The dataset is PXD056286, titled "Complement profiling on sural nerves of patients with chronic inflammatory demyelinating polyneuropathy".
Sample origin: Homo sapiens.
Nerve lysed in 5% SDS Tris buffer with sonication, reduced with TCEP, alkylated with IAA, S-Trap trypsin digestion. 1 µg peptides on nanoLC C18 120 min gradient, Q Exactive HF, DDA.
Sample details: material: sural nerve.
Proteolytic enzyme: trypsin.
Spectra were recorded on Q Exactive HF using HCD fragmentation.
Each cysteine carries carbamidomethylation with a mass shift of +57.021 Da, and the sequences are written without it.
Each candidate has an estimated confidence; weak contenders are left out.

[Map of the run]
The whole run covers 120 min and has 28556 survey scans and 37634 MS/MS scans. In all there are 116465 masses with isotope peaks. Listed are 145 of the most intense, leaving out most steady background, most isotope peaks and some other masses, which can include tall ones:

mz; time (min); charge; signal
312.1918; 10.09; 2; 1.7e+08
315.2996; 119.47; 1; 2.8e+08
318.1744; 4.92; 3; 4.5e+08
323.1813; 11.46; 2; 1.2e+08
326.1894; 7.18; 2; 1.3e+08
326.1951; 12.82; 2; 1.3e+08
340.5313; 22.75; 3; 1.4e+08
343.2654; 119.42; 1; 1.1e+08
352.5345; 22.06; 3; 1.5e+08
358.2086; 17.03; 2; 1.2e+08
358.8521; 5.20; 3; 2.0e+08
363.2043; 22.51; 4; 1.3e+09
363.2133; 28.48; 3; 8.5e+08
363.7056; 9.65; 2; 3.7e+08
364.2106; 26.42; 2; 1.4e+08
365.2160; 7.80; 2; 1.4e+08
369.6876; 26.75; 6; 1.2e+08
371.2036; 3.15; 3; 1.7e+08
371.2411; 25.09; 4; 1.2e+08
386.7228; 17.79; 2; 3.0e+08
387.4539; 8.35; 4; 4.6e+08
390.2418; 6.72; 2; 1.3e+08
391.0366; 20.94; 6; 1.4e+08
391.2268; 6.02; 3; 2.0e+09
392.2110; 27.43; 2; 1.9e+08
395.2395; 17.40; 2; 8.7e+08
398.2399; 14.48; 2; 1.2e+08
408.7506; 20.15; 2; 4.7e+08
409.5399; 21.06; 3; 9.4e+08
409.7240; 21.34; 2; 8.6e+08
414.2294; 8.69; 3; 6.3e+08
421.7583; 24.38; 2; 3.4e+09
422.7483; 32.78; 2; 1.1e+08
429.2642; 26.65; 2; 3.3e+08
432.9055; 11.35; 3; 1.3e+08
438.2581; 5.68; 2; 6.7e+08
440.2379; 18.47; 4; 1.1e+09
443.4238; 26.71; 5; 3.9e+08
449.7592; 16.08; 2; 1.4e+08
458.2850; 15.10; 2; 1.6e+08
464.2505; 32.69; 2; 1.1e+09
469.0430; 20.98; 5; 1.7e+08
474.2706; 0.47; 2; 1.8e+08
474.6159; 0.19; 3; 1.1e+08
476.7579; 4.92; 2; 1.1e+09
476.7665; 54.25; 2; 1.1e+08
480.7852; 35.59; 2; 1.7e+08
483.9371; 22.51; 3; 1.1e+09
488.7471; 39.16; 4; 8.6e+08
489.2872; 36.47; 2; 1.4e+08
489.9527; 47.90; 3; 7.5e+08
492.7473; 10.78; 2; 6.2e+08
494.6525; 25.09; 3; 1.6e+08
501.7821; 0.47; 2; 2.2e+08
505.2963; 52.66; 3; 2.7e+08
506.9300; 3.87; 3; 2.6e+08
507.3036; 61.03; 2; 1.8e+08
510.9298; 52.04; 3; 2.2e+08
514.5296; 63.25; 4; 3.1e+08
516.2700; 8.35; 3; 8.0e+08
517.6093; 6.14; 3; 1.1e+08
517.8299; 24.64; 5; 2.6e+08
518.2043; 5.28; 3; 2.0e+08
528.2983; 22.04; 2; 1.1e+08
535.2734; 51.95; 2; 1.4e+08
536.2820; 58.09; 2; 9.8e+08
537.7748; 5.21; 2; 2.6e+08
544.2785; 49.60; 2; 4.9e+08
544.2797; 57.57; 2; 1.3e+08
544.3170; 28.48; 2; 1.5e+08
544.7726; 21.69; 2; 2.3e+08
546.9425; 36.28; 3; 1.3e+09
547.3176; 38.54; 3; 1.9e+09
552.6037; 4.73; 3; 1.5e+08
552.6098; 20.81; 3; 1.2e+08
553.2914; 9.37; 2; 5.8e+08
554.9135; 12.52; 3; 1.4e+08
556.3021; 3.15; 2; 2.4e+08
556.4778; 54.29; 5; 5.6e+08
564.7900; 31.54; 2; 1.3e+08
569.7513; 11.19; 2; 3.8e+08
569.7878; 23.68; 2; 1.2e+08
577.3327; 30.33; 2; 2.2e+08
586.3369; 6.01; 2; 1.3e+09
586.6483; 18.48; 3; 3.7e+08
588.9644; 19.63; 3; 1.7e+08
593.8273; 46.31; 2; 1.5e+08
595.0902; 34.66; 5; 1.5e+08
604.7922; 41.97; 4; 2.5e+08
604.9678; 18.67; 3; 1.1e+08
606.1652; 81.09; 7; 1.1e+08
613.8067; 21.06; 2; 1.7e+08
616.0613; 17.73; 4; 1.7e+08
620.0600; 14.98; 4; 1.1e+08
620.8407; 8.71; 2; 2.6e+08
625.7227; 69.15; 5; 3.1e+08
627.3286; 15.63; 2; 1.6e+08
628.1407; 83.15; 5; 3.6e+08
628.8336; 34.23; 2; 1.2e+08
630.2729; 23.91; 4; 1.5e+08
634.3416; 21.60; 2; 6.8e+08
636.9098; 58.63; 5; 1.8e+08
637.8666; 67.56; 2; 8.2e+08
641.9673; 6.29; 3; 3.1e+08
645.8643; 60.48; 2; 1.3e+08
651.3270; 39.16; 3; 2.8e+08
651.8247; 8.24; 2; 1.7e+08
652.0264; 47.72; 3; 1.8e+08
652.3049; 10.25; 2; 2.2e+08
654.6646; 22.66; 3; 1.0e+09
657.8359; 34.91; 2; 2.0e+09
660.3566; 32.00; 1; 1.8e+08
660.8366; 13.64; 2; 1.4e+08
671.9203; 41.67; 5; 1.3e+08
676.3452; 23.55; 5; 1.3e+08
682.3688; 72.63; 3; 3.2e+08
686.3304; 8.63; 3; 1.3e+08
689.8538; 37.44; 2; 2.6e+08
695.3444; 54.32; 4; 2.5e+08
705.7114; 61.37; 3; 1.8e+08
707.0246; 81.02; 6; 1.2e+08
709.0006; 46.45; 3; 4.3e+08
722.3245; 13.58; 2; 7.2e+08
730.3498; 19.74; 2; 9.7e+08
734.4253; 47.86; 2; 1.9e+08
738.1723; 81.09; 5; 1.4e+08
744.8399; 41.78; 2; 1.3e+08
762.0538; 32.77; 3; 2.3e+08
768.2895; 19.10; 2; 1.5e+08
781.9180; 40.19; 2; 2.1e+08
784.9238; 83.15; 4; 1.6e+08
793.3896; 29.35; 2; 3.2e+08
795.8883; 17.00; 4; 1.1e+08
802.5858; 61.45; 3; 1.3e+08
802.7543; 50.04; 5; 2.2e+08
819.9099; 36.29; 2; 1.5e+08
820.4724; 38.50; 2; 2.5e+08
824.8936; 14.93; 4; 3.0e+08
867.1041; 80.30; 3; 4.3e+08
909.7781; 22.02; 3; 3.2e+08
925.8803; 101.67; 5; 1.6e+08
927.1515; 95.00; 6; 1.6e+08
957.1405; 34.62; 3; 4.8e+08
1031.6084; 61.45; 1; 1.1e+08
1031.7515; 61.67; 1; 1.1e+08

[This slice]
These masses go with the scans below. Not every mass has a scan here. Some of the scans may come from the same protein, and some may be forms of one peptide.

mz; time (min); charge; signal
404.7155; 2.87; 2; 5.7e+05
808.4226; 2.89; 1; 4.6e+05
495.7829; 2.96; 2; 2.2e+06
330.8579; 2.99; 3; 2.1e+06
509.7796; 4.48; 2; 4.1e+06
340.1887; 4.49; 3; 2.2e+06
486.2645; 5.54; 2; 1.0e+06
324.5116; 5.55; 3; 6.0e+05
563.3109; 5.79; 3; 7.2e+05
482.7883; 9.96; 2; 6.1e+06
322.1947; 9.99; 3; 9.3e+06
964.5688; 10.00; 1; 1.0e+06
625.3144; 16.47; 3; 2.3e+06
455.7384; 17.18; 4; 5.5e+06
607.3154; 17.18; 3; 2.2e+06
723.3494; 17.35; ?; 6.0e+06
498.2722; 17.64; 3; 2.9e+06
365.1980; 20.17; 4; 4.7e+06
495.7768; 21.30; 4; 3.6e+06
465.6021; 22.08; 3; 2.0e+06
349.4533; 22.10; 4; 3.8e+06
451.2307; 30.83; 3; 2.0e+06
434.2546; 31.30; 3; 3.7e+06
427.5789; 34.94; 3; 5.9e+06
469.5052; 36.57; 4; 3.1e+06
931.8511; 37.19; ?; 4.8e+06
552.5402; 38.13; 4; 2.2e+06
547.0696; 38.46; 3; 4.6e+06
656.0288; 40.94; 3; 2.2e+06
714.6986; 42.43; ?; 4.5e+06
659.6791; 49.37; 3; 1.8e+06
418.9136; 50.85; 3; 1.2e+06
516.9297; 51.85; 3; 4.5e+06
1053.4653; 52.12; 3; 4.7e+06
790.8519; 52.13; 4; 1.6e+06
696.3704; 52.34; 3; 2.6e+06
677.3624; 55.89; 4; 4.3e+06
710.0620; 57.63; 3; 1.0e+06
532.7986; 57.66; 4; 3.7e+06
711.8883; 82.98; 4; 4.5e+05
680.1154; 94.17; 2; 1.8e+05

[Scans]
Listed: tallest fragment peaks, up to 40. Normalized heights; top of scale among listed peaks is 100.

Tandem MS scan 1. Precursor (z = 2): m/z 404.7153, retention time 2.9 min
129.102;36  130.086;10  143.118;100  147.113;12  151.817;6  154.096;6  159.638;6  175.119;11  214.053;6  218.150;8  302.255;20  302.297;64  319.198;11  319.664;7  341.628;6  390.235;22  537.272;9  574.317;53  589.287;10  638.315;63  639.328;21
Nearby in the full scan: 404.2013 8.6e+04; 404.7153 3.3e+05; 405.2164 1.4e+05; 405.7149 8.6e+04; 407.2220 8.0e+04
What it could be: {"GITM[Oxidation]ATAK": 0.99}
Protein: Talin-1 (TLN1, Q9Y490) (or a close relative)
Marked peaks:
mz,ion
147.113,y1
218.150,y2
319.198,y3
390.235,y4
537.272,y5
638.315,y6
319.664,y6++
129.102,y1-H2O
130.086,y1-NH3
574.317,y6-CH4SO
143.118,a2

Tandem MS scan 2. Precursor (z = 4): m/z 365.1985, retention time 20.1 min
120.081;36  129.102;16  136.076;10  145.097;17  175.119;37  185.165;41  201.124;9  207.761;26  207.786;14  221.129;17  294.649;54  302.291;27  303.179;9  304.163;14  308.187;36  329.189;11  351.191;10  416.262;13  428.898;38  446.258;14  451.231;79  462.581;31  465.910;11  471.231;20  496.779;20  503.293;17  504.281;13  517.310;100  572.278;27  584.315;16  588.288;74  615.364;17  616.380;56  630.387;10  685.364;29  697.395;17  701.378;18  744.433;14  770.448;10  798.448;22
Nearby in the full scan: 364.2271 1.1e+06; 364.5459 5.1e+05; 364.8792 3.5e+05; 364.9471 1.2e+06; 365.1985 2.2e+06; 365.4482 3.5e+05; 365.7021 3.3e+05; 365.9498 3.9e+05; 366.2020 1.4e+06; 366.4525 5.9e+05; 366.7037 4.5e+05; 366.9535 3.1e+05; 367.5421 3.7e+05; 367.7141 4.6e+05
What it could be: {"ATARNELLHFER via the M+1 peak": 0.99}
Protein: Basement membrane-specific heparan sulfate proteoglycan core protein (HSPG2, P98160)
Marked peaks:
mz,ion
175.119,y1
304.163,y2
451.231,y3
588.288,y4
294.649,y4++
701.378,y5
351.191,y5++
428.898,y10+++
462.581,y11+++
145.097,a2
471.231,int(ARNE)
120.081,imm(F)

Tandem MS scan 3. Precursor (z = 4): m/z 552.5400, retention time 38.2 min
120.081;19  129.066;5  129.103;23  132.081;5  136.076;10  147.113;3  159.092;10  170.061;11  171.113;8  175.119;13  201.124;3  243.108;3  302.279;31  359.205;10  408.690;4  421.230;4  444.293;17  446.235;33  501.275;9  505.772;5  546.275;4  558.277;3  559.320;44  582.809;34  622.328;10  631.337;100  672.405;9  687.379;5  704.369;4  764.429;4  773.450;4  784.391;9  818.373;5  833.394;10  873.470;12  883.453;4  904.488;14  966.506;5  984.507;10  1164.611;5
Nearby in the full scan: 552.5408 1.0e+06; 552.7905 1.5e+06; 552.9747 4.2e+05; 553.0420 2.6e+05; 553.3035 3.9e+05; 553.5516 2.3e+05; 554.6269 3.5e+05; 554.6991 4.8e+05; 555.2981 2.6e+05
What it could be: {"WFKEGGQLPPGHSVQDGVLR": 0.90}
Protein: Basement membrane-specific heparan sulfate proteoglycan core protein (HSPG2, P98160)
Marked peaks:
mz,ion
175.119,y1
444.293,y4
559.320,y5
687.379,y6
505.772,y9++
1164.611,y11
582.809,y11++
631.337,y12++
421.230,y12+++
833.394,b7
622.328,y12-H2O++
408.690,b7-NH3++
243.108,int(GGQ)
120.081,imm(F)
159.092,imm(W)

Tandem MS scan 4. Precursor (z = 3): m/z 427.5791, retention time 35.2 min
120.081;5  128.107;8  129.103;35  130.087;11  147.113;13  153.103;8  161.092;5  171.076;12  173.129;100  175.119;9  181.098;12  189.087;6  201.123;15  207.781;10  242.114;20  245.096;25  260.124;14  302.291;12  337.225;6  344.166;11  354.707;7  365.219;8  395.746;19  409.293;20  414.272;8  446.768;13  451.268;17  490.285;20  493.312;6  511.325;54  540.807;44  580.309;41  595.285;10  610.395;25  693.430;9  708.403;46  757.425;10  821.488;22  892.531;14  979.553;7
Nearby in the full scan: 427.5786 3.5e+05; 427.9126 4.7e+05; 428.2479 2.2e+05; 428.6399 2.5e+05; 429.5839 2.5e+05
What it could be: {"TVTSALKELYR": 0.99}
Protein: EH domain-containing protein 2 (EHD2, Q9NZN4)
Marked peaks:
mz,ion
175.119,y1
451.268,y3
580.309,y4
708.403,y5
354.707,y5++
821.488,y6
892.531,y7
446.768,y7++
979.553,y8
490.285,y8++
540.807,y9++
201.123,b2
173.129,a2
161.092,int(TS-CO)
171.076,int(TS-H2O)
189.087,int(TS)
242.114,int(TSA-H2O)
260.124,int(TSA)

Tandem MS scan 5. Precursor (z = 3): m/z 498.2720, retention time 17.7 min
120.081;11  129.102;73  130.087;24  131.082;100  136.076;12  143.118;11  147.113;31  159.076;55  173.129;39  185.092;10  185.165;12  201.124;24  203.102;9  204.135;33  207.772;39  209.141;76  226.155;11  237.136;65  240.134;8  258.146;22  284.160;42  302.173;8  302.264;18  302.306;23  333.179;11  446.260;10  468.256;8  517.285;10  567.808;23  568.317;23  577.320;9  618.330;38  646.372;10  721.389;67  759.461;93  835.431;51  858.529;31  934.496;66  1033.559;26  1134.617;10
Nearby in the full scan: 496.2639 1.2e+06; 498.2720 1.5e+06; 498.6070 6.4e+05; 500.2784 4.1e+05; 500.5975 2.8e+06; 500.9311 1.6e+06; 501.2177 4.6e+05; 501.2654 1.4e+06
What it could be: {"SAVTTVVNPKYEGK": 0.99}
Protein: Integrin beta-1 (ITGB1, P05556)
Marked peaks:
mz,ion
147.113,y1
204.135,y2
333.179,y3
721.389,y6
835.431,y7
934.496,y8
1033.559,y9
517.285,y9++
1134.617,y10
567.808,y10++
618.330,y11++
159.076,b2
258.146,b3
129.102,y1-H2O
130.087,y1-NH3
240.134,b3-H2O
131.082,a2
173.129,int(VT-CO)
185.092,int(TT-H2O)
201.124,int(VT)
203.102,int(TT)
226.155,int(PK)
284.160,int(VTT-H2O)
302.173,int(VTT)
136.076,imm(Y)

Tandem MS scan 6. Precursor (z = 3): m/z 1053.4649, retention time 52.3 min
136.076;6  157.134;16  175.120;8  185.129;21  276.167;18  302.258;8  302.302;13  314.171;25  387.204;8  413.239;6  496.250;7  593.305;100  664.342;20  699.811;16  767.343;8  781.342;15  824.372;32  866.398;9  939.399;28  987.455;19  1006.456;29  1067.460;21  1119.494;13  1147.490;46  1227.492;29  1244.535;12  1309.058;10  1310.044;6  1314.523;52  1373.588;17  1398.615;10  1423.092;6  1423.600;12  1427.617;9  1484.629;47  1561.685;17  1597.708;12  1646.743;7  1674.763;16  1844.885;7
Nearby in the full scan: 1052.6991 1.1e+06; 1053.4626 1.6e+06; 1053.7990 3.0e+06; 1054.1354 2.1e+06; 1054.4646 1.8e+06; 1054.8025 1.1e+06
What it could be: {"ALEVEECRCPPGYIGLSCQDCAPGYTR": 0.99}
Protein: Basement membrane-specific heparan sulfate proteoglycan core protein (HSPG2, P98160)
Marked peaks:
mz,ion
175.120,y1
276.167,y2
496.250,y4
593.305,y5
664.342,y6
824.372,y7
939.399,y8
1067.460,y9
1227.492,y10
1314.523,y11
1427.617,y12
1484.629,y13
1597.708,y14
1006.456,y18++
1309.058,y22++
1373.588,y23++
185.129,b2
314.171,b3
413.239,b4
987.455,b8
1147.490,b9
1244.535,b10
1398.615,b12
699.811,b12++
1561.685,b13
781.342,b13++
1674.763,b14
866.398,b15++
1844.885,b16
157.134,a2
1119.494,a9
136.076,imm(Y)

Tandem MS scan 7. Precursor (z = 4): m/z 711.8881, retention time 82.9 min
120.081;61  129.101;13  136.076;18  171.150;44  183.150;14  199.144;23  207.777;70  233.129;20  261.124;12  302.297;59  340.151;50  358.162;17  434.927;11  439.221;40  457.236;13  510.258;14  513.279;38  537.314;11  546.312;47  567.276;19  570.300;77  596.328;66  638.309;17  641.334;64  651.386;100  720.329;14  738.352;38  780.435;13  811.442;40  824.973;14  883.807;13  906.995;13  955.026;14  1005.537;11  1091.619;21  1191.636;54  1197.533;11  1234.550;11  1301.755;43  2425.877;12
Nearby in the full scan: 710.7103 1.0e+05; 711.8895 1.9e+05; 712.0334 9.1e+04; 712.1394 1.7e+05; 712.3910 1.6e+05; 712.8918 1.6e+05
What it could be: {"VVPYFTQTPYSFLPLPTIKDAYRK": 0.90}
Protein: Basement membrane-specific heparan sulfate proteoglycan core protein (HSPG2, P98160)
Marked peaks:
mz,ion
537.314,y4
780.435,y6
1091.619,y9
546.312,y9++
1301.755,y11
651.386,y11++
824.973,y14++
955.026,y16++
199.144,b2
129.101,y1-H2O
171.150,a2
120.081,imm(F)
136.076,imm(Y)

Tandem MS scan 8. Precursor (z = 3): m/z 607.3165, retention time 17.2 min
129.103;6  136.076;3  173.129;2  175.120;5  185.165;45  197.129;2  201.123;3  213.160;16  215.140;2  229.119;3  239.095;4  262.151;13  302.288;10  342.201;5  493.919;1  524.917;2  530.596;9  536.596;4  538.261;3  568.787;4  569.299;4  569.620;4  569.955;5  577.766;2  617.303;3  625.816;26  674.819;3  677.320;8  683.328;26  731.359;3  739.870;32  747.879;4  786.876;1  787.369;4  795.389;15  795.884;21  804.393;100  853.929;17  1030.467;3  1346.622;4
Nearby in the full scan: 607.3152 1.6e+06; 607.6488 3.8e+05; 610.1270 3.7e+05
What it could be: {"LVEIDNGKQREFESR": 0.99}
Protein: Prelamin-A/C (LMNA, P02545)
Marked peaks:
mz,ion
175.120,y1
262.151,y2
538.261,y4
568.787,y9++
625.816,y10++
683.328,y11++
739.870,y12++
804.393,y13++
536.596,y13+++
853.929,y14++
569.620,y14+++
213.160,b2
342.201,b3
617.303,y10-NH3++
674.819,y11-NH3++
731.359,y12-NH3++
795.389,y13-H2O++
795.884,y13-NH3++
185.165,a2
201.123,int(VE-CO)
229.119,int(VE)
569.955,y14+++ M+1

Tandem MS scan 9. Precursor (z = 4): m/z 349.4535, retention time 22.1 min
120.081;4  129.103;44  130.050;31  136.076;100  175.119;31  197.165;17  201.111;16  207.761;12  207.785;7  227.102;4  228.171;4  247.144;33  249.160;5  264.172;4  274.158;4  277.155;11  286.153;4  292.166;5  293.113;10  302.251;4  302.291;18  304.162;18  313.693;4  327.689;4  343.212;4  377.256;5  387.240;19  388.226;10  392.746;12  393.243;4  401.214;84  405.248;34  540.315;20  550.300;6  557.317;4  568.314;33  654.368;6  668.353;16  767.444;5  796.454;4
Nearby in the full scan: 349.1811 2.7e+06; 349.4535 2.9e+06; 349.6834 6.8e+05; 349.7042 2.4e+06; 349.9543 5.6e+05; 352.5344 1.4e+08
What it could be: {"VKAFAHLQVPER": 0.99}
Protein: Basement membrane-specific heparan sulfate proteoglycan core protein (HSPG2, P98160)
Marked peaks:
mz,ion
175.119,y1
304.162,y2
401.214,y3
201.111,y3++
228.171,b2
654.368,b6
327.689,b6++
286.153,y2-H2O
120.081,imm(F)

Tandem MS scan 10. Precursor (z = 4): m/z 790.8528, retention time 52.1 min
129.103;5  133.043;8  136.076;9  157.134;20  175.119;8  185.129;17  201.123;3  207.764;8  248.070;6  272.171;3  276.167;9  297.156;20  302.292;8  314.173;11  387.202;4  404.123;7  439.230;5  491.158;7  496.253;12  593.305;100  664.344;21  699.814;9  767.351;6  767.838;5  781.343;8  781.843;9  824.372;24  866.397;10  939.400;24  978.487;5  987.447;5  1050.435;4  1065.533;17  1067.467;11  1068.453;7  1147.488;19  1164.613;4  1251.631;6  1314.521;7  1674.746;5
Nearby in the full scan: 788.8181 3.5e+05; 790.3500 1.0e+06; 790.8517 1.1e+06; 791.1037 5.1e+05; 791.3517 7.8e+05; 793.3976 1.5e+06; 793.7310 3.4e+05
What it could be: {"ALEVEECRCPPGYIGLSCQDCAPGYTR via the M+2 peak": 0.99}
Protein: Basement membrane-specific heparan sulfate proteoglycan core protein (HSPG2, P98160)
Marked peaks:
mz,ion
175.119,y1
276.167,y2
439.230,y3
496.253,y4
593.305,y5
297.156,y5++
664.344,y6
824.372,y7
939.400,y8
1067.467,y9
1314.521,y11
185.129,b2
314.173,b3
1147.488,b9
699.814,b12++
781.343,b13++
866.397,b15++
1050.435,y9-NH3
157.134,a2
201.123,int(LS)
248.070,int(SC)
404.123,int(CQD)
491.158,int(SCQD)
133.043,imm(C(cam))
136.076,imm(Y)
781.843,b13++ M+1

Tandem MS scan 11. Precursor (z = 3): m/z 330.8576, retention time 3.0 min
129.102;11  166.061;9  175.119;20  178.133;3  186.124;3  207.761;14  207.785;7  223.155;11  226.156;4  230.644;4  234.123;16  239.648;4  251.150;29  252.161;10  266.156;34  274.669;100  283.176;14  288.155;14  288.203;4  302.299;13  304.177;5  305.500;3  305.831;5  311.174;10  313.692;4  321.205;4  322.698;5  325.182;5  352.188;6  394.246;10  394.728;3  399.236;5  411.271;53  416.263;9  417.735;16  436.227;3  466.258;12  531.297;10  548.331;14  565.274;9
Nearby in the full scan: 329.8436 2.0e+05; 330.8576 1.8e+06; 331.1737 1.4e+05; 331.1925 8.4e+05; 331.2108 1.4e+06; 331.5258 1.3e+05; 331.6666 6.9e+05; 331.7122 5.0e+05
What it could be: {"RFRDQIR": 0.99}
Protein: Basement membrane-specific heparan sulfate proteoglycan core protein (HSPG2, P98160)
Marked peaks:
mz,ion
175.119,y1
288.203,y2
416.263,y3
531.297,y4
417.735,y6++
304.177,b2
230.644,b3++
288.155,b4++
352.188,b5++
399.236,y3-NH3
325.182,precursor-NH3+++

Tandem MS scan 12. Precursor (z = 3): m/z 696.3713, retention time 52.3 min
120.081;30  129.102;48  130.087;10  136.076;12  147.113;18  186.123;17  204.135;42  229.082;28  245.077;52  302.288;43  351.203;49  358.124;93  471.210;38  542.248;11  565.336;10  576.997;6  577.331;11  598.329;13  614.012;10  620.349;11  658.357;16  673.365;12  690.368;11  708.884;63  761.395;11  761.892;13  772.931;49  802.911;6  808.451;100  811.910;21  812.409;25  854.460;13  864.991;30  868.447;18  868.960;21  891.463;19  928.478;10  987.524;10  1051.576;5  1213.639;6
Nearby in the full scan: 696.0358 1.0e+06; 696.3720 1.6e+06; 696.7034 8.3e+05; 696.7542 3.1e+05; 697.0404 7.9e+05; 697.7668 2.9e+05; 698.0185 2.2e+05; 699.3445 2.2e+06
What it could be: {"[Carbamyl]-ADEIAKAQVARPGGDTIFGK": 0.65}
Protein: Adenosine 5'-monophosphoramidase HINT1 (HINT1, P49773), if the peptide is right
Marked peaks:
mz,ion
147.113,y1
204.135,y2
351.203,y3
565.336,y5
891.463,y9
673.365,y13++
708.884,y14++
772.931,y15++
808.451,y16++
864.991,y17++
576.997,y17+++
658.357,y19+++
761.892,b15++
812.409,b16++
868.960,b17++
129.102,y1-H2O
130.087,y1-NH3
186.123,y2-H2O
690.368,precursor-H2O+++
245.077,int(DE)
120.081,imm(F)
577.331,y17+++ M+1

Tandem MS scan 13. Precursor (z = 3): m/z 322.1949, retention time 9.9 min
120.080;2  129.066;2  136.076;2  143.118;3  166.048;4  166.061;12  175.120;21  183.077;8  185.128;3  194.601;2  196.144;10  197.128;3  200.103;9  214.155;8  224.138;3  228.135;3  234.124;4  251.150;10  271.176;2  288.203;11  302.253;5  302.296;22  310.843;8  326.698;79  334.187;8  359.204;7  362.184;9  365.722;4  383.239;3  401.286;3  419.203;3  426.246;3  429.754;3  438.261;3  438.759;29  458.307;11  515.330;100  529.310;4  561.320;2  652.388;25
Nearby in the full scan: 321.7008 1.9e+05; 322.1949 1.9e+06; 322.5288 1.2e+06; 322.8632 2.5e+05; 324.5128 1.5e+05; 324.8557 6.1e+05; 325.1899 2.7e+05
What it could be: {"AQIHGGILR": 0.99}
Protein: Basement membrane-specific heparan sulfate proteoglycan core protein (HSPG2, P98160)
Marked peaks:
mz,ion
175.120,y1
288.203,y2
401.286,y3
458.307,y4
515.330,y5
652.388,y6
326.698,y6++
383.239,y7++
200.103,b2
271.176,y2-NH3
438.759,y8-NH3++
183.077,b2-NH3
228.135,int(GGI)
251.150,int(IH)

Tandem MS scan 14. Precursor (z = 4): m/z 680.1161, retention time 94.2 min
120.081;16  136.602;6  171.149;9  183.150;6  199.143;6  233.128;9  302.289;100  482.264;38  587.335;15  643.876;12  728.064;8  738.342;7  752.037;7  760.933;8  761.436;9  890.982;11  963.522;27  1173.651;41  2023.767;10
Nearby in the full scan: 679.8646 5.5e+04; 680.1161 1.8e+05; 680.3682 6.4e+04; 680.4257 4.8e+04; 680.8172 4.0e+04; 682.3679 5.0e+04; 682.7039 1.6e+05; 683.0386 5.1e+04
What it could be: {"VVPYFTQTPYSFLPLPTIKDAYR via the M+1 peak": 0.90}
Protein: Basement membrane-specific heparan sulfate proteoglycan core protein (HSPG2, P98160)
Marked peaks:
mz,ion
963.522,y8
482.264,y8++
1173.651,y10
587.335,y10++
643.876,y11++
760.933,y13++
890.982,y15++
199.143,b2
171.149,a2
738.342,int(PYFTQT)
120.081,imm(F)
761.436,y13++ M+1

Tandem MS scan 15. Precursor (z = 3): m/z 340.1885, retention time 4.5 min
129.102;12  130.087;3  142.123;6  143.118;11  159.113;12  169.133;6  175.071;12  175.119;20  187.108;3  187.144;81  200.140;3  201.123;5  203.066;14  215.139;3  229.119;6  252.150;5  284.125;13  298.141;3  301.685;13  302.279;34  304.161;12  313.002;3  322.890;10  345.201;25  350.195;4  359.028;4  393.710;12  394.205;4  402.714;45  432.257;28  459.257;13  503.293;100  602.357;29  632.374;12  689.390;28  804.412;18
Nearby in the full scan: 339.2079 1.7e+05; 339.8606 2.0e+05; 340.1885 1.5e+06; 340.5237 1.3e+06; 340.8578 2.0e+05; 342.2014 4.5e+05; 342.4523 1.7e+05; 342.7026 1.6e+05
What it could be: {"TLDSVAKER": 0.99}
Protein: Prelamin-A/C (LMNA, P02545)
Marked peaks:
mz,ion
175.119,y1
304.161,y2
432.257,y3
503.293,y4
252.150,y4++
602.357,y5
301.685,y5++
689.390,y6
345.201,y6++
804.412,y7
402.714,y7++
459.257,y8++
215.139,b2
393.710,y7-H2O++
394.205,y7-NH3++
187.144,a2
159.113,int(SV-CO)
175.071,int(DS-CO)
187.108,int(SV)
200.140,int(AK)
201.123,int(LD-CO)
203.066,int(DS)
229.119,int(LD)

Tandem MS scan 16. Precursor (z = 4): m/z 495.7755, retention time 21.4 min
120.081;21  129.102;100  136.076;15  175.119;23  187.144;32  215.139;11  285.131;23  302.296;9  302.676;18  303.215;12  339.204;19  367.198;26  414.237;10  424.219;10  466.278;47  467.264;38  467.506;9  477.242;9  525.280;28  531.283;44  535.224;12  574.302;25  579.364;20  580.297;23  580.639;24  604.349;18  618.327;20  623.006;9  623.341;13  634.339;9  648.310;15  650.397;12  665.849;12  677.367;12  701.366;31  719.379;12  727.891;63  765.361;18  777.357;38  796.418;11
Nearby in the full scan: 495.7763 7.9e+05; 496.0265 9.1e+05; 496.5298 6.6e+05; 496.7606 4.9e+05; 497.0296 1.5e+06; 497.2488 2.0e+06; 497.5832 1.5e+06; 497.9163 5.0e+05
What it could be: {"LKFHTSRPESFAIYKR": 0.99}
Protein: Laminin subunit gamma-1 (LAMC1, P11047) (or a close relative)
Marked peaks:
mz,ion
175.119,y1
303.215,y2
466.278,y3
579.364,y4
650.397,y5
677.367,y11++
727.891,y12++
796.418,y13++
531.283,y13+++
623.006,y15+++
467.506,y15++++
665.849,b11++
701.366,b12++
719.379,y12-NH3++
120.081,imm(F)
136.076,imm(Y)
623.341,y15+++ M+1

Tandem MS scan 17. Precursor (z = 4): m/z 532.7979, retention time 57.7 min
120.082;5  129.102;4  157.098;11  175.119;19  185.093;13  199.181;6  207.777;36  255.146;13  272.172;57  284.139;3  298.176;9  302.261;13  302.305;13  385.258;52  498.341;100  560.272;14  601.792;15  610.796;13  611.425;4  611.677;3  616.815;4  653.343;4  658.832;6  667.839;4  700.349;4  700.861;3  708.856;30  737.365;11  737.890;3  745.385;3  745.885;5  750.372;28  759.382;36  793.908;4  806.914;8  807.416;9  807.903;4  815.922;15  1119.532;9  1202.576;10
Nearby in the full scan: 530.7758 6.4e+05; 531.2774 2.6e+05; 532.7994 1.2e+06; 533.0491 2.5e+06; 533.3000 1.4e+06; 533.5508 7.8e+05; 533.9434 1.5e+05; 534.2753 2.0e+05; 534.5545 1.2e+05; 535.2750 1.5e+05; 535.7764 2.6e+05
What it could be: {"SPLPWQHRLEGDTLIIPR": 0.90}
Protein: Basement membrane-specific heparan sulfate proteoglycan core protein (HSPG2, P98160)
Marked peaks:
mz,ion
175.119,y1
272.172,y2
385.258,y3
498.341,y4
611.425,y5
185.093,b2
298.176,b3
708.856,b12++
759.382,b13++
815.922,b14++
255.146,y2-NH3
700.349,b12-NH3++
750.372,b13-H2O++
806.914,b14-H2O++
807.416,b14-NH3++
157.098,a2
284.139,int(PW)

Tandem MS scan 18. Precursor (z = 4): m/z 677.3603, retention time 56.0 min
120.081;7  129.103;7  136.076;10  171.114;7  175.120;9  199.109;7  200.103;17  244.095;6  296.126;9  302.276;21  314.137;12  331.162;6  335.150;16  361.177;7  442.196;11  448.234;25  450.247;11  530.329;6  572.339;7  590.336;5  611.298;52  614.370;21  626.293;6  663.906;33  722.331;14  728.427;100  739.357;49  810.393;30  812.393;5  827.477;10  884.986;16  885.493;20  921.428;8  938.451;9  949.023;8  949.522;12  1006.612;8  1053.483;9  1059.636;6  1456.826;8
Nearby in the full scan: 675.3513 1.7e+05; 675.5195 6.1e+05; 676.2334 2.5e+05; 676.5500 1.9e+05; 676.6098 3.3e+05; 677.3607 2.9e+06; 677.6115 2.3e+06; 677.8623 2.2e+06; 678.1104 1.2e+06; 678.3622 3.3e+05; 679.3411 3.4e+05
What it could be: {"AQIHGGILRLPAVEPTDQAQYLCR": 0.99}
Protein: Basement membrane-specific heparan sulfate proteoglycan core protein (HSPG2, P98160)
Marked peaks:
mz,ion
175.120,y1
335.150,y2
448.234,y3
611.298,y4
739.357,y5
810.393,y6
938.451,y7
1053.483,y8
626.293,y10++
200.103,b2
450.247,b4
1059.636,b10
530.329,b10++
614.370,b12++
663.906,b13++
728.427,b14++
827.477,b16++
884.986,b17++
949.023,b18++
722.331,y5-NH3
921.428,y7-NH3
171.114,int(GI)
199.109,int(PT)
244.095,int(DQ)
296.126,int(PTD-H2O)
314.137,int(PTD)
442.196,int(PTDQ)
136.076,imm(Y)
885.493,b17++ M+1
949.522,b18++ M+1

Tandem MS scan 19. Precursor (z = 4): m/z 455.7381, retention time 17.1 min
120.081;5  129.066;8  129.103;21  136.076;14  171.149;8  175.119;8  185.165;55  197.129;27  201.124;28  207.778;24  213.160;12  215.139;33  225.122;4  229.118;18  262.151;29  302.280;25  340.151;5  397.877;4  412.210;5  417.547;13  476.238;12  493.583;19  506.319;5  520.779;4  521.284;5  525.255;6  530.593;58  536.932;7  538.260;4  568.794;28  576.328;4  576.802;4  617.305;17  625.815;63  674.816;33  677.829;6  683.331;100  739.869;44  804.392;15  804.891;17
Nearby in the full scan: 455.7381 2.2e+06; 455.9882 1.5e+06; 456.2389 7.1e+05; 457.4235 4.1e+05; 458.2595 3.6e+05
The same neutral mass as scan 8, at another charge and at about the same time. Recurring here: that scan's y1, y2, y4, y9++, y10++, y11++, y12++ and y13++.
What it could be: {"LVEIDNGKQREFESR": 0.99}
Protein: Prelamin-A/C (LMNA, P02545)
Marked peaks:
mz,ion
175.119,y1
262.151,y2
538.260,y4
412.210,y6++
476.238,y7++
568.794,y9++
625.815,y10++
417.547,y10+++
683.331,y11++
739.869,y12++
493.583,y12+++
804.392,y13++
213.160,b2
617.305,y10-NH3++
674.816,y11-NH3++
185.165,a2
201.124,int(VE-CO)
229.118,int(VE)
120.081,imm(F)
804.891,y13++ M+1

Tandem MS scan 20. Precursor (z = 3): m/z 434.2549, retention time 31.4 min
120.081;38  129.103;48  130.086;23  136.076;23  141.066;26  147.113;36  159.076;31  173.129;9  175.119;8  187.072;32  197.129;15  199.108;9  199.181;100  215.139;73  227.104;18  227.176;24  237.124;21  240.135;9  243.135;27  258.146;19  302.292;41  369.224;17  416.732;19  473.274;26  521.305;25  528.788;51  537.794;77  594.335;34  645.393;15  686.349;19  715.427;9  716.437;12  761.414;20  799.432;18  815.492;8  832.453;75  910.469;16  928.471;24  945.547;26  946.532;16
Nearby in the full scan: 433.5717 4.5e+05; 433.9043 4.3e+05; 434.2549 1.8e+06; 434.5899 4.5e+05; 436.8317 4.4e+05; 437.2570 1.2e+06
What it could be: {"LIEIASRELEK": 0.99}
Protein: Laminin subunit gamma-1 (LAMC1, P11047)
Marked peaks:
mz,ion
147.113,y1
761.414,y6
832.453,y7
416.732,y7++
945.547,y8
473.274,y8++
537.794,y9++
594.335,y10++
227.176,b2
129.103,y1-H2O
130.086,y1-NH3
258.146,y2-H2O
528.788,y9-H2O++
199.181,a2
141.066,int(AS-H2O)
159.076,int(AS)
215.139,int(IE-CO)
243.135,int(IE)

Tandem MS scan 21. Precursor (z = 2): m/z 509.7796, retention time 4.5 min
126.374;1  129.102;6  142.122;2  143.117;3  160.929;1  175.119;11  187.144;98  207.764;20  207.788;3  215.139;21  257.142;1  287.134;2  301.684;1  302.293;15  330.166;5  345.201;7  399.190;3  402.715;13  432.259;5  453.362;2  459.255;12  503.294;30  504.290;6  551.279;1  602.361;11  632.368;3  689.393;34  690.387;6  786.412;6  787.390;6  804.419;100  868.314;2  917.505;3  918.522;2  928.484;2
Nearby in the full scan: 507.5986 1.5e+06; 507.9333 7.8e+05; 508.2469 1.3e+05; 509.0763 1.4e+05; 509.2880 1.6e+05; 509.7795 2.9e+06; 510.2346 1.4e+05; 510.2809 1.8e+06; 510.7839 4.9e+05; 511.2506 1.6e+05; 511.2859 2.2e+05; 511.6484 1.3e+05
Same neutral mass as scan 15, in a different charge state and at about the same time. Shared peaks include scan 15's y4, y5, y5++, y6, y6++, y7, y7++ and y8++.
What it could be: {"TLDSVAKER": 0.99}
Protein: Prelamin-A/C (LMNA, P02545)
Marked peaks:
mz,ion
175.119,y1
432.259,y3
503.294,y4
602.361,y5
301.684,y5++
689.393,y6
345.201,y6++
804.419,y7
402.715,y7++
917.505,y8
459.255,y8++
215.139,b2
330.166,b3
287.134,y2-NH3
786.412,y7-H2O
787.390,y7-NH3
399.190,b4-H2O
187.144,a2

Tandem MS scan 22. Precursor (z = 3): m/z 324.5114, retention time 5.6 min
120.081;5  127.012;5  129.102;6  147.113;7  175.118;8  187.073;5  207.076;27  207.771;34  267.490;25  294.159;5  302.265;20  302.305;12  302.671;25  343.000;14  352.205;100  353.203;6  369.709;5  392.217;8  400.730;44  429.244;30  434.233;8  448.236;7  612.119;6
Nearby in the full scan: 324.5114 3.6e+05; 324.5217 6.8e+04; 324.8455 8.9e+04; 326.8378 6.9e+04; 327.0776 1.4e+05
What it could be: {"NGPVRLCR": 0.99}
Protein: Laminin subunit gamma-1 (LAMC1, P11047)
Marked peaks:
mz,ion
175.118,y1
448.236,y3
302.671,y4++
352.205,y5++
400.730,y6++
267.490,y6+++
429.244,y7++
294.159,y4-NH3++
392.217,y6-NH3++

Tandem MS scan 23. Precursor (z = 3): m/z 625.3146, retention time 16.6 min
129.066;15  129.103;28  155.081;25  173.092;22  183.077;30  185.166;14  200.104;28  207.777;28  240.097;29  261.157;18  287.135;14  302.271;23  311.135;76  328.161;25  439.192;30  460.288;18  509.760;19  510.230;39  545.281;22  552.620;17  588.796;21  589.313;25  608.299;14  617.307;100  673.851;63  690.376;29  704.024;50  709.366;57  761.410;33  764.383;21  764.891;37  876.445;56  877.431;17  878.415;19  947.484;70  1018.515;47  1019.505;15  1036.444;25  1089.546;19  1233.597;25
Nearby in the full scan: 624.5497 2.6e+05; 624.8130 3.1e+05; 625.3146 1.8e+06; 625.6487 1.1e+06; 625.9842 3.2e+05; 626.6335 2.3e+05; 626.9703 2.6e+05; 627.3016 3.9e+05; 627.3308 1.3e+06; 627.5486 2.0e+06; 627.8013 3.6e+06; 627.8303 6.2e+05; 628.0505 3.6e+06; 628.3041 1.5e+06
What it could be: {"EAQQALGSAAADATEAKNK": 0.99}
Protein: Laminin subunit gamma-1 (LAMC1, P11047)
Marked peaks:
mz,ion
261.157,y2
460.288,y4
690.376,y6
761.410,y7
876.445,y8
947.484,y9
1018.515,y10
509.760,y10++
1089.546,y11
545.281,y11++
588.796,y12++
1233.597,y13
617.307,y13++
673.851,y14++
709.366,y15++
129.103,y1-H2O
608.299,y13-H2O++
764.383,y16-H2O++
764.891,y16-NH3++
183.077,b2-H2O
311.135,b3-H2O
439.192,b4-H2O
510.230,b5-H2O
173.092,a2
200.104,int(AQ)
287.135,int(GSAA)
328.161,int(AQQ)

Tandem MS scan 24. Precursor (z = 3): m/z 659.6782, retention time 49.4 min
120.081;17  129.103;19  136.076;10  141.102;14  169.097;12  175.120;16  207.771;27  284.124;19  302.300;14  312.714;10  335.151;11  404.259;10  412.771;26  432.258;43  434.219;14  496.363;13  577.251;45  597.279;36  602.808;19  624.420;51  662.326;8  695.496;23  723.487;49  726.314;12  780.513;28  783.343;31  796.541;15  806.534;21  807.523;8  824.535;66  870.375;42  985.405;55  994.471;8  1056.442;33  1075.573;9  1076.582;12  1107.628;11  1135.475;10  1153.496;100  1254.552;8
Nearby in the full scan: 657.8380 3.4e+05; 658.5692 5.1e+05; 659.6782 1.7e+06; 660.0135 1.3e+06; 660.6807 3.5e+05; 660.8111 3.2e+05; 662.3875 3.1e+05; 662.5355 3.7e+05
What it could be: {"LRLLQVTPADSGEYVCR": 0.99}
Protein: Basement membrane-specific heparan sulfate proteoglycan core protein (HSPG2, P98160)
Marked peaks:
mz,ion
175.120,y1
335.151,y2
434.219,y3
597.279,y4
783.343,y6
870.375,y7
985.405,y8
1056.442,y9
1153.496,y10
577.251,y10++
1254.552,y11
496.363,b4
624.420,b5
312.714,b5++
723.487,b6
824.535,b7
412.771,b7++
1135.475,y10-H2O
806.534,b7-H2O
404.259,b7-NH3++
695.496,a6
796.541,a7
141.102,int(PA-CO)
169.097,int(PA)
284.124,int(PAD)
136.076,imm(Y)

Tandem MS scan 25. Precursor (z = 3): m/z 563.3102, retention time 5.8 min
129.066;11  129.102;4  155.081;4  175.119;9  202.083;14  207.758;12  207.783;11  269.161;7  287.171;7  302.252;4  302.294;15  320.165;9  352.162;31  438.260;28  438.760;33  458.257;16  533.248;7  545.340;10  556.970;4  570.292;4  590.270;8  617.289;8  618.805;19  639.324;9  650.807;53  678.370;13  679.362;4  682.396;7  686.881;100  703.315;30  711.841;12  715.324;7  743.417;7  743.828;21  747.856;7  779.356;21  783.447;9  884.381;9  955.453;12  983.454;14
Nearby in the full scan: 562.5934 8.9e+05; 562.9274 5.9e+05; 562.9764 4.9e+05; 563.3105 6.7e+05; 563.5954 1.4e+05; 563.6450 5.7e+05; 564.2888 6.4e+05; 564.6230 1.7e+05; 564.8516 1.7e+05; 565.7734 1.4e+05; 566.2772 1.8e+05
What it could be: {"GGSLPARHQTHGSLLR via the M+1 peak": 0.90}
Protein: Basement membrane-specific heparan sulfate proteoglycan core protein (HSPG2, P98160)
Marked peaks:
mz,ion
175.119,y1
545.340,y5
682.396,y6
783.447,y7
686.881,y12++
743.417,y13++
202.083,b3
678.370,y12-NH3++
556.970,precursor-H2O+++

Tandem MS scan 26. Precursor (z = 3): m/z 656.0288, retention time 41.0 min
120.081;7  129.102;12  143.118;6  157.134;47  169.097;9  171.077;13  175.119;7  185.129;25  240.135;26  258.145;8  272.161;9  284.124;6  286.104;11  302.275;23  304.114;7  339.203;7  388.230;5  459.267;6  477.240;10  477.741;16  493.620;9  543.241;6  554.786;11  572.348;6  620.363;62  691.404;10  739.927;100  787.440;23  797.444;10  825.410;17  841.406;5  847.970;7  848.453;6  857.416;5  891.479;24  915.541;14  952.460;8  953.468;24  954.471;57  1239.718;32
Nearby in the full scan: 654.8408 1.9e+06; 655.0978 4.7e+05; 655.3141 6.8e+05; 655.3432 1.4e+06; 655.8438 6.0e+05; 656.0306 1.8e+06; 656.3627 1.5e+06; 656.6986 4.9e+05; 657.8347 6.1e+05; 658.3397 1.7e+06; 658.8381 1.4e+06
What it could be: {"ALSTDPAAPNLKSQLAAAAR": 0.99}
Protein: Talin-1 (TLN1, Q9Y490)
Marked peaks:
mz,ion
175.119,y1
388.230,y4
459.267,y5
572.348,y6
787.440,y8
915.541,y9
1239.718,y12
620.363,y12++
691.404,y14++
739.927,y15++
797.444,y16++
847.970,y17++
891.479,y18++
185.129,b2
272.161,b3
157.134,a2
169.097,int(PA)
240.135,int(PAA)
284.124,int(DPA)
286.104,int(STD-H2O)
304.114,int(STD)

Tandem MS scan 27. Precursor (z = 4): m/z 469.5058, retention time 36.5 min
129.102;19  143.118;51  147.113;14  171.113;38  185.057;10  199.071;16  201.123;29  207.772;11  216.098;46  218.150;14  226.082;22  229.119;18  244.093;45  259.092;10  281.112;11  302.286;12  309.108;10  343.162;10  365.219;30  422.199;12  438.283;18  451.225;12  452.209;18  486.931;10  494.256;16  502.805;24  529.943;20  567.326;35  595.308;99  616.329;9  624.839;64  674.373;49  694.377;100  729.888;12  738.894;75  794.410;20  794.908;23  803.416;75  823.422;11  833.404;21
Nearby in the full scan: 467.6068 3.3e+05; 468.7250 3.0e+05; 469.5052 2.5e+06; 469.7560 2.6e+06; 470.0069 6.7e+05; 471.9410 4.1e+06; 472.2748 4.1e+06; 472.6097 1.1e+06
What it could be: {"VAVEEVDEEGKFVRLR": 0.99}
Protein: Prelamin-A/C (LMNA, P02545)
Marked peaks:
mz,ion
438.283,y7++
502.805,y8++
567.326,y9++
624.839,y10++
674.373,y11++
738.894,y12++
803.416,y13++
171.113,b2
794.410,b14++
529.943,b14+++
616.329,y10-NH3++
729.888,y12-H2O++
794.908,y13-NH3++
143.118,a2
201.123,int(VE-CO)
229.119,int(VE)
259.092,int(EE)

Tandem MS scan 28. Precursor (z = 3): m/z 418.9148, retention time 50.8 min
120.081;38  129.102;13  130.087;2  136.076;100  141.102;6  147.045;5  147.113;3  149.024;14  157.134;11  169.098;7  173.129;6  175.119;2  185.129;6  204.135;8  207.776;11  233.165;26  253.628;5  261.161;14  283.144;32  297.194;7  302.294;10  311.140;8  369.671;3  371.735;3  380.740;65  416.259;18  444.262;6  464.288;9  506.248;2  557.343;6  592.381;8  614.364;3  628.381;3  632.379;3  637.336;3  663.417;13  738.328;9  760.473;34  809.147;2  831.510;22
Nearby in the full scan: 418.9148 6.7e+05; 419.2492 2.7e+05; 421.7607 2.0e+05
What it could be: {"YFIAPAKFLGK": 0.99}
Protein: Laminin subunit gamma-1 (LAMC1, P11047)
Marked peaks:
mz,ion
147.113,y1
204.135,y2
464.288,y4
592.381,y5
663.417,y6
760.473,y7
380.740,y7++
831.510,y8
416.259,y8++
311.140,b2
129.102,y1-H2O
130.087,y1-NH3
283.144,a2
141.102,int(AP-CO)
157.134,int(IA-CO)
169.098,int(AP)
185.129,int(IA)
233.165,int(FI-CO)
261.161,int(FI)
297.194,int(PAK)
444.262,int(PAKF)
557.343,int(PAKFL)
614.364,int(PAKFLG)
120.081,imm(F)
136.076,imm(Y)

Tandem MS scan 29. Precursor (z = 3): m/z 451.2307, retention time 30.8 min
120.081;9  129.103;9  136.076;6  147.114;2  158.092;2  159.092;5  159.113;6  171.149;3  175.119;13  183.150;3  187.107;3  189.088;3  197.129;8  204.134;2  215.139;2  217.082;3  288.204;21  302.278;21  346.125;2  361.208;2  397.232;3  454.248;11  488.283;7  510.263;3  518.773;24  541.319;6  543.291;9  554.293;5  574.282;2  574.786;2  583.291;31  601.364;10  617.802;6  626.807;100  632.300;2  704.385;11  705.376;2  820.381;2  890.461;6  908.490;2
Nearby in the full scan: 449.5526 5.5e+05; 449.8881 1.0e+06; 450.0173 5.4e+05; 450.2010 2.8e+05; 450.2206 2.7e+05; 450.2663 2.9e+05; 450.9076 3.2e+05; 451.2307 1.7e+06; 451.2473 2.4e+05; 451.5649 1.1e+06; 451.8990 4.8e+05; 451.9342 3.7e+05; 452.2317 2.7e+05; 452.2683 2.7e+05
What it could be: {"VSEEWYNRLR": 0.99}
Protein: Collagen alpha-1(XIV) chain (COL14A1, Q05707)
Marked peaks:
mz,ion
175.119,y1
288.204,y2
361.208,y5++
454.248,y6++
518.773,y7++
583.291,y8++
626.807,y9++
187.107,b2
158.092,y1-NH3
541.319,y4-NH3
704.385,y5-NH3
890.461,y6-NH3
574.282,y8-H2O++
617.802,y9-H2O++
159.113,a2
189.088,int(SE-CO)
217.082,int(SE)
346.125,int(SEE)
136.076,imm(Y)
159.092,imm(W)
574.786,y8-H2O++ M+1

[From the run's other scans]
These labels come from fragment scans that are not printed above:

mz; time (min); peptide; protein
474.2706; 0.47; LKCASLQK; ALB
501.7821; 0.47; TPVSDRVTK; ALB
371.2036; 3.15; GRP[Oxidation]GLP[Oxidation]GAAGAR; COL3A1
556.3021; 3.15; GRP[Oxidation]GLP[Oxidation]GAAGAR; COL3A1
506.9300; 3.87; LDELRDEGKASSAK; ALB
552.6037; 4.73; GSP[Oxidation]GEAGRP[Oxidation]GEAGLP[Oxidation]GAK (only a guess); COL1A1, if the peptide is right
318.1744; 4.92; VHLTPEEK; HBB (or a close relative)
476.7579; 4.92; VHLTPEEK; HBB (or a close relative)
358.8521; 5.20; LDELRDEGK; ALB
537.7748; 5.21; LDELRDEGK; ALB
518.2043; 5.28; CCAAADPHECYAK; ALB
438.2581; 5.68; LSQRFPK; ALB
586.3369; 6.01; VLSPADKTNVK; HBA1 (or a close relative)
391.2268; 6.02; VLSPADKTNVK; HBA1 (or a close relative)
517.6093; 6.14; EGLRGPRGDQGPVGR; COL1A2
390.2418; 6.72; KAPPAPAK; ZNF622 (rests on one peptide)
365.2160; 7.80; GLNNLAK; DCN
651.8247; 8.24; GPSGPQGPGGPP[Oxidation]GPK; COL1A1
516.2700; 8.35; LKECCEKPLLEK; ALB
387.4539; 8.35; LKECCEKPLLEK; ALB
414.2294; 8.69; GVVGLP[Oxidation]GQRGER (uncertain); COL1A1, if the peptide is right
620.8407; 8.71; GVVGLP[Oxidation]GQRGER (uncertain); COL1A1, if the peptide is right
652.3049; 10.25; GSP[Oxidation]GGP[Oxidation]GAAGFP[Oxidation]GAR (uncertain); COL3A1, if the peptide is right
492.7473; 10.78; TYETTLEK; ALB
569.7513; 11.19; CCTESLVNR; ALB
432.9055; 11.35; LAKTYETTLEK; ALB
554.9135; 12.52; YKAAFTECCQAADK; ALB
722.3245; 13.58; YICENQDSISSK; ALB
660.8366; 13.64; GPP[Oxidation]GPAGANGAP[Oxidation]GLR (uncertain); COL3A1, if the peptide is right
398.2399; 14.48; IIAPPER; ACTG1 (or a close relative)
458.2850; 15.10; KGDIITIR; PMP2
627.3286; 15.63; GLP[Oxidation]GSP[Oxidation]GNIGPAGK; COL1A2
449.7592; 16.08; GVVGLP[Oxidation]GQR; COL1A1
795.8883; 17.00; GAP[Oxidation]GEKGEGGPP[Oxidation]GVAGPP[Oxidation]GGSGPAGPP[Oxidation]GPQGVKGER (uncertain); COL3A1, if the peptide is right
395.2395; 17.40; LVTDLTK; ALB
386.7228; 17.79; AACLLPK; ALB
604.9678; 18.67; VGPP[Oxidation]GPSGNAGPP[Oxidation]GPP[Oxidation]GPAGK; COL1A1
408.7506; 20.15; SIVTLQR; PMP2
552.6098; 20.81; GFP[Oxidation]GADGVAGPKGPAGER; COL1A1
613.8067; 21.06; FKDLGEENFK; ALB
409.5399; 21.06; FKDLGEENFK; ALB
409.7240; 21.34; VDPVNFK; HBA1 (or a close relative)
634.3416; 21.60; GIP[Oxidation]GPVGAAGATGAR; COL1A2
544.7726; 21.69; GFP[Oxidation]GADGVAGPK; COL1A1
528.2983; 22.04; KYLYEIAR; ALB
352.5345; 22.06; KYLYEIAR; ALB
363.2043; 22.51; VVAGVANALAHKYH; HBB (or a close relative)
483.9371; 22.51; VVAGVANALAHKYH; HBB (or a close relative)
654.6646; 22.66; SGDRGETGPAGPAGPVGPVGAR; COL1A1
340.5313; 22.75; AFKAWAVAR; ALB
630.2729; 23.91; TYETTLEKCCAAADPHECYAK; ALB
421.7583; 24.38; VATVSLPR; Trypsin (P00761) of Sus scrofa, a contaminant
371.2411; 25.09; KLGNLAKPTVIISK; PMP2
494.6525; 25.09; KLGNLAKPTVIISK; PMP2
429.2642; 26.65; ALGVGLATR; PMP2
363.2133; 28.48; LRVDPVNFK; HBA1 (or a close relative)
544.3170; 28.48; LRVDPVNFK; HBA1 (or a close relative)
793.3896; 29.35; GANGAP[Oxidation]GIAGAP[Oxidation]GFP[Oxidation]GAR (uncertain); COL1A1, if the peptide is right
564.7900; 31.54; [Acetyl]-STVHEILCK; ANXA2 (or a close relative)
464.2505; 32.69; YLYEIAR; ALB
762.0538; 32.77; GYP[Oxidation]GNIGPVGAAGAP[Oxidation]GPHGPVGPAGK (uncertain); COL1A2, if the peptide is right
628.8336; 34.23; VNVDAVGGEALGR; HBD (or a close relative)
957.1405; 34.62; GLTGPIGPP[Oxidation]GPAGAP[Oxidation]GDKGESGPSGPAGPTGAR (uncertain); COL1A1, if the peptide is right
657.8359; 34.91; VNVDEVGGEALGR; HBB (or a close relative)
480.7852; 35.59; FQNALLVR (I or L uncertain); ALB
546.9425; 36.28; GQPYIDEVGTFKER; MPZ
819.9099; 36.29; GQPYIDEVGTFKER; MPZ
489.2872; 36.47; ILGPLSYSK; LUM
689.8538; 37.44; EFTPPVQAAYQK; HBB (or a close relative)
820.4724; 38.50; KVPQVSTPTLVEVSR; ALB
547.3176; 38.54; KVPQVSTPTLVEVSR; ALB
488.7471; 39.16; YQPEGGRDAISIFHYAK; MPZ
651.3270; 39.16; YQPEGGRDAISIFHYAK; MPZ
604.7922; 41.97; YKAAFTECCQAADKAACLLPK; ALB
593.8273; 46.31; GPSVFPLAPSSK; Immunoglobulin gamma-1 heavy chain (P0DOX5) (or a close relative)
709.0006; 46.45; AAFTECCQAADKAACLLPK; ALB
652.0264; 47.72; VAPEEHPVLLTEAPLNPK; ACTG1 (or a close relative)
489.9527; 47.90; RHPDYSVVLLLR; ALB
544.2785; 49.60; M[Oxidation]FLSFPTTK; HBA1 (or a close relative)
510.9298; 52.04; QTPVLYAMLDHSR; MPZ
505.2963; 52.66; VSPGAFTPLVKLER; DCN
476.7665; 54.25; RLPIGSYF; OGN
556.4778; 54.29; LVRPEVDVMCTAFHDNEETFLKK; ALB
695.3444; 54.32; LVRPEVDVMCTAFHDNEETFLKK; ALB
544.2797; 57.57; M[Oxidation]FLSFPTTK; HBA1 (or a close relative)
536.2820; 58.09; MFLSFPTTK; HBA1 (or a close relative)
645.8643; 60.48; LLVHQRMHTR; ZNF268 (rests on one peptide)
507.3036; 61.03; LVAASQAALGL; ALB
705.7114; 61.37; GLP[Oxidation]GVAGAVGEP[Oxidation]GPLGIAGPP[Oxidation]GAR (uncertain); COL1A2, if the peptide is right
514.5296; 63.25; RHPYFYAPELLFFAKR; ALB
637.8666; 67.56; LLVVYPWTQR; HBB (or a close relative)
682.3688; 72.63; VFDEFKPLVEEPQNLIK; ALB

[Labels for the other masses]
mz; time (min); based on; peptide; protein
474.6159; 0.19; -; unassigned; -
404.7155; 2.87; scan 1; GITM[Oxidation]ATAK; TLN1 (or a close relative)
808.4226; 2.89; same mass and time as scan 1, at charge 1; GITM[Oxidation]ATAK; TLN1 (or a close relative)
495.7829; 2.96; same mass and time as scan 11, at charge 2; RFRDQIR; HSPG2
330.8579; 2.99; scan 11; RFRDQIR; HSPG2
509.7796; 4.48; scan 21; TLDSVAKER; LMNA
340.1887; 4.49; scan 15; TLDSVAKER; LMNA
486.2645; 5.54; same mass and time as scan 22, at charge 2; NGPVRLCR; LAMC1
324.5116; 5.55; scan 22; NGPVRLCR; LAMC1
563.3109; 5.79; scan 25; GGSLPARHQTHGSLLR via the M+1 peak; HSPG2
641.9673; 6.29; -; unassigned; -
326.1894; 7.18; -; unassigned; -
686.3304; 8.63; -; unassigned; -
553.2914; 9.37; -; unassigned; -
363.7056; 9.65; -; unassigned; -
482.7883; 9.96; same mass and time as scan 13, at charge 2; AQIHGGILR; HSPG2
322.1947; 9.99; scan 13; AQIHGGILR; HSPG2
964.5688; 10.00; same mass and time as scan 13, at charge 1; AQIHGGILR; HSPG2
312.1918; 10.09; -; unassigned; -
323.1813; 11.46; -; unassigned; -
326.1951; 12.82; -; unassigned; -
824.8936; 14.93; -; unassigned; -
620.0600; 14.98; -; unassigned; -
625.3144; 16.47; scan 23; EAQQALGSAAADATEAKNK; LAMC1
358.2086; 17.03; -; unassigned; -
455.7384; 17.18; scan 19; LVEIDNGKQREFESR; LMNA
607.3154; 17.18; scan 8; LVEIDNGKQREFESR; LMNA
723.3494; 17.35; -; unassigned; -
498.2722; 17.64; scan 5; SAVTTVVNPKYEGK; ITGB1
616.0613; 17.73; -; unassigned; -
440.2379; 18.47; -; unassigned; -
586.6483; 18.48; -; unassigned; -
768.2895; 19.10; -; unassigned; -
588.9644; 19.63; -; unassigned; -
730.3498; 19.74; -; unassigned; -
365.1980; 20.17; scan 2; ATARNELLHFER via the M+1 peak; HSPG2
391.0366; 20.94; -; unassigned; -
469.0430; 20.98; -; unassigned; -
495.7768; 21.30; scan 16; LKFHTSRPESFAIYKR; LAMC1 (or a close relative)
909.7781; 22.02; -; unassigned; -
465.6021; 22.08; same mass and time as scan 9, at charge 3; VKAFAHLQVPER; HSPG2
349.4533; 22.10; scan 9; VKAFAHLQVPER; HSPG2
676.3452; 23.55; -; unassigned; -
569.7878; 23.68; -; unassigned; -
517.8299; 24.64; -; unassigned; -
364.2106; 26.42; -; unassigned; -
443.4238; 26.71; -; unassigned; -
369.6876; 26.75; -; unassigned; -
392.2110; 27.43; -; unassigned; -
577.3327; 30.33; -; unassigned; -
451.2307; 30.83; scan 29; VSEEWYNRLR; COL14A1
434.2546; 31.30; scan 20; LIEIASRELEK; LAMC1
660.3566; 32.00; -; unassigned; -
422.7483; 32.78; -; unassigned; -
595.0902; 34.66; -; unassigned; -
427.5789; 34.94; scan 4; TVTSALKELYR; EHD2
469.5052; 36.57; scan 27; VAVEEVDEEGKFVRLR; LMNA
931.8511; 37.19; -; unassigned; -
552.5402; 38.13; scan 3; WFKEGGQLPPGHSVQDGVLR; HSPG2
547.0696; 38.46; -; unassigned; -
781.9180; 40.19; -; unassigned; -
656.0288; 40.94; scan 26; ALSTDPAAPNLKSQLAAAAR; TLN1
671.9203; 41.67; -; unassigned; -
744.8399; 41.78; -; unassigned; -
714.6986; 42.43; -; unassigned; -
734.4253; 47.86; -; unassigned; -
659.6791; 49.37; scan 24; LRLLQVTPADSGEYVCR; HSPG2
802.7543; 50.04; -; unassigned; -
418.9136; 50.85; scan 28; YFIAPAKFLGK; LAMC1
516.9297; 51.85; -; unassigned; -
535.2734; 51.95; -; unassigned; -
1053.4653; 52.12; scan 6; ALEVEECRCPPGYIGLSCQDCAPGYTR; HSPG2
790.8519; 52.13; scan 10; ALEVEECRCPPGYIGLSCQDCAPGYTR via the M+2 peak; HSPG2
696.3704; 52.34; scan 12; [Carbamyl]-ADEIAKAQVARPGGDTIFGK (uncertain); HINT1, if the peptide is right
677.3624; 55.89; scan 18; AQIHGGILRLPAVEPTDQAQYLCR; HSPG2
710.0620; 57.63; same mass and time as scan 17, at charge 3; SPLPWQHRLEGDTLIIPR; HSPG2
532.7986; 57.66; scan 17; SPLPWQHRLEGDTLIIPR; HSPG2
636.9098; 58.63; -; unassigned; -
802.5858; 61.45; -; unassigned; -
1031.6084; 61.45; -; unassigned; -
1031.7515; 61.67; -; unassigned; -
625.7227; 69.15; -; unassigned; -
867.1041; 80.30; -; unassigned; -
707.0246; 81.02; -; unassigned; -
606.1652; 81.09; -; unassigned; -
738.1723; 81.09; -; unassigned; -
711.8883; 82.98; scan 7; VVPYFTQTPYSFLPLPTIKDAYRK; HSPG2
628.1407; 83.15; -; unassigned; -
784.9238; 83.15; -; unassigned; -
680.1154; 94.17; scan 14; VVPYFTQTPYSFLPLPTIKDAYR via the M+1 peak; HSPG2
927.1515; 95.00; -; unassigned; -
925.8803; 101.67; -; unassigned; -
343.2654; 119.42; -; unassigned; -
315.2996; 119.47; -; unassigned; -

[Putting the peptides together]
- Scans 1 and 26: 2 peptides of Talin-1 (TLN1, Q9Y490). These scans cover residues 1321-1340 and 2181-2188 of its 2541 residues. 1 of the peptides could also come from a close relative.
- Scans 2, 3, 6, 7, 9, 10, 11, 13, 14, 17, 18, 24 and 25: 12 peptides of Basement membrane-specific heparan sulfate proteoglycan core protein (HSPG2, P98160). These scans cover residues 535-541, 1524-1550, 1911-1934, 2189-2204, 2488-2504, 3250-3267, 3343-3354, 3433-3452 and 3650-3685 of its 4391 residues.
- Scans 8, 15, 19, 21 and 27: 3 peptides of Prelamin-A/C (LMNA, P02545). These scans cover residues 91-99, 226-240 and 440-455 of its 664 residues.
- Scans 16, 20, 22, 23 and 28: 5 peptides of Laminin subunit gamma-1 (LAMC1, P11047). These scans cover residues 150-165, 558-568, 819-826, 1144-1154 and 1407-1425 of its 1609 residues. 1 of the peptides could also come from a close relative.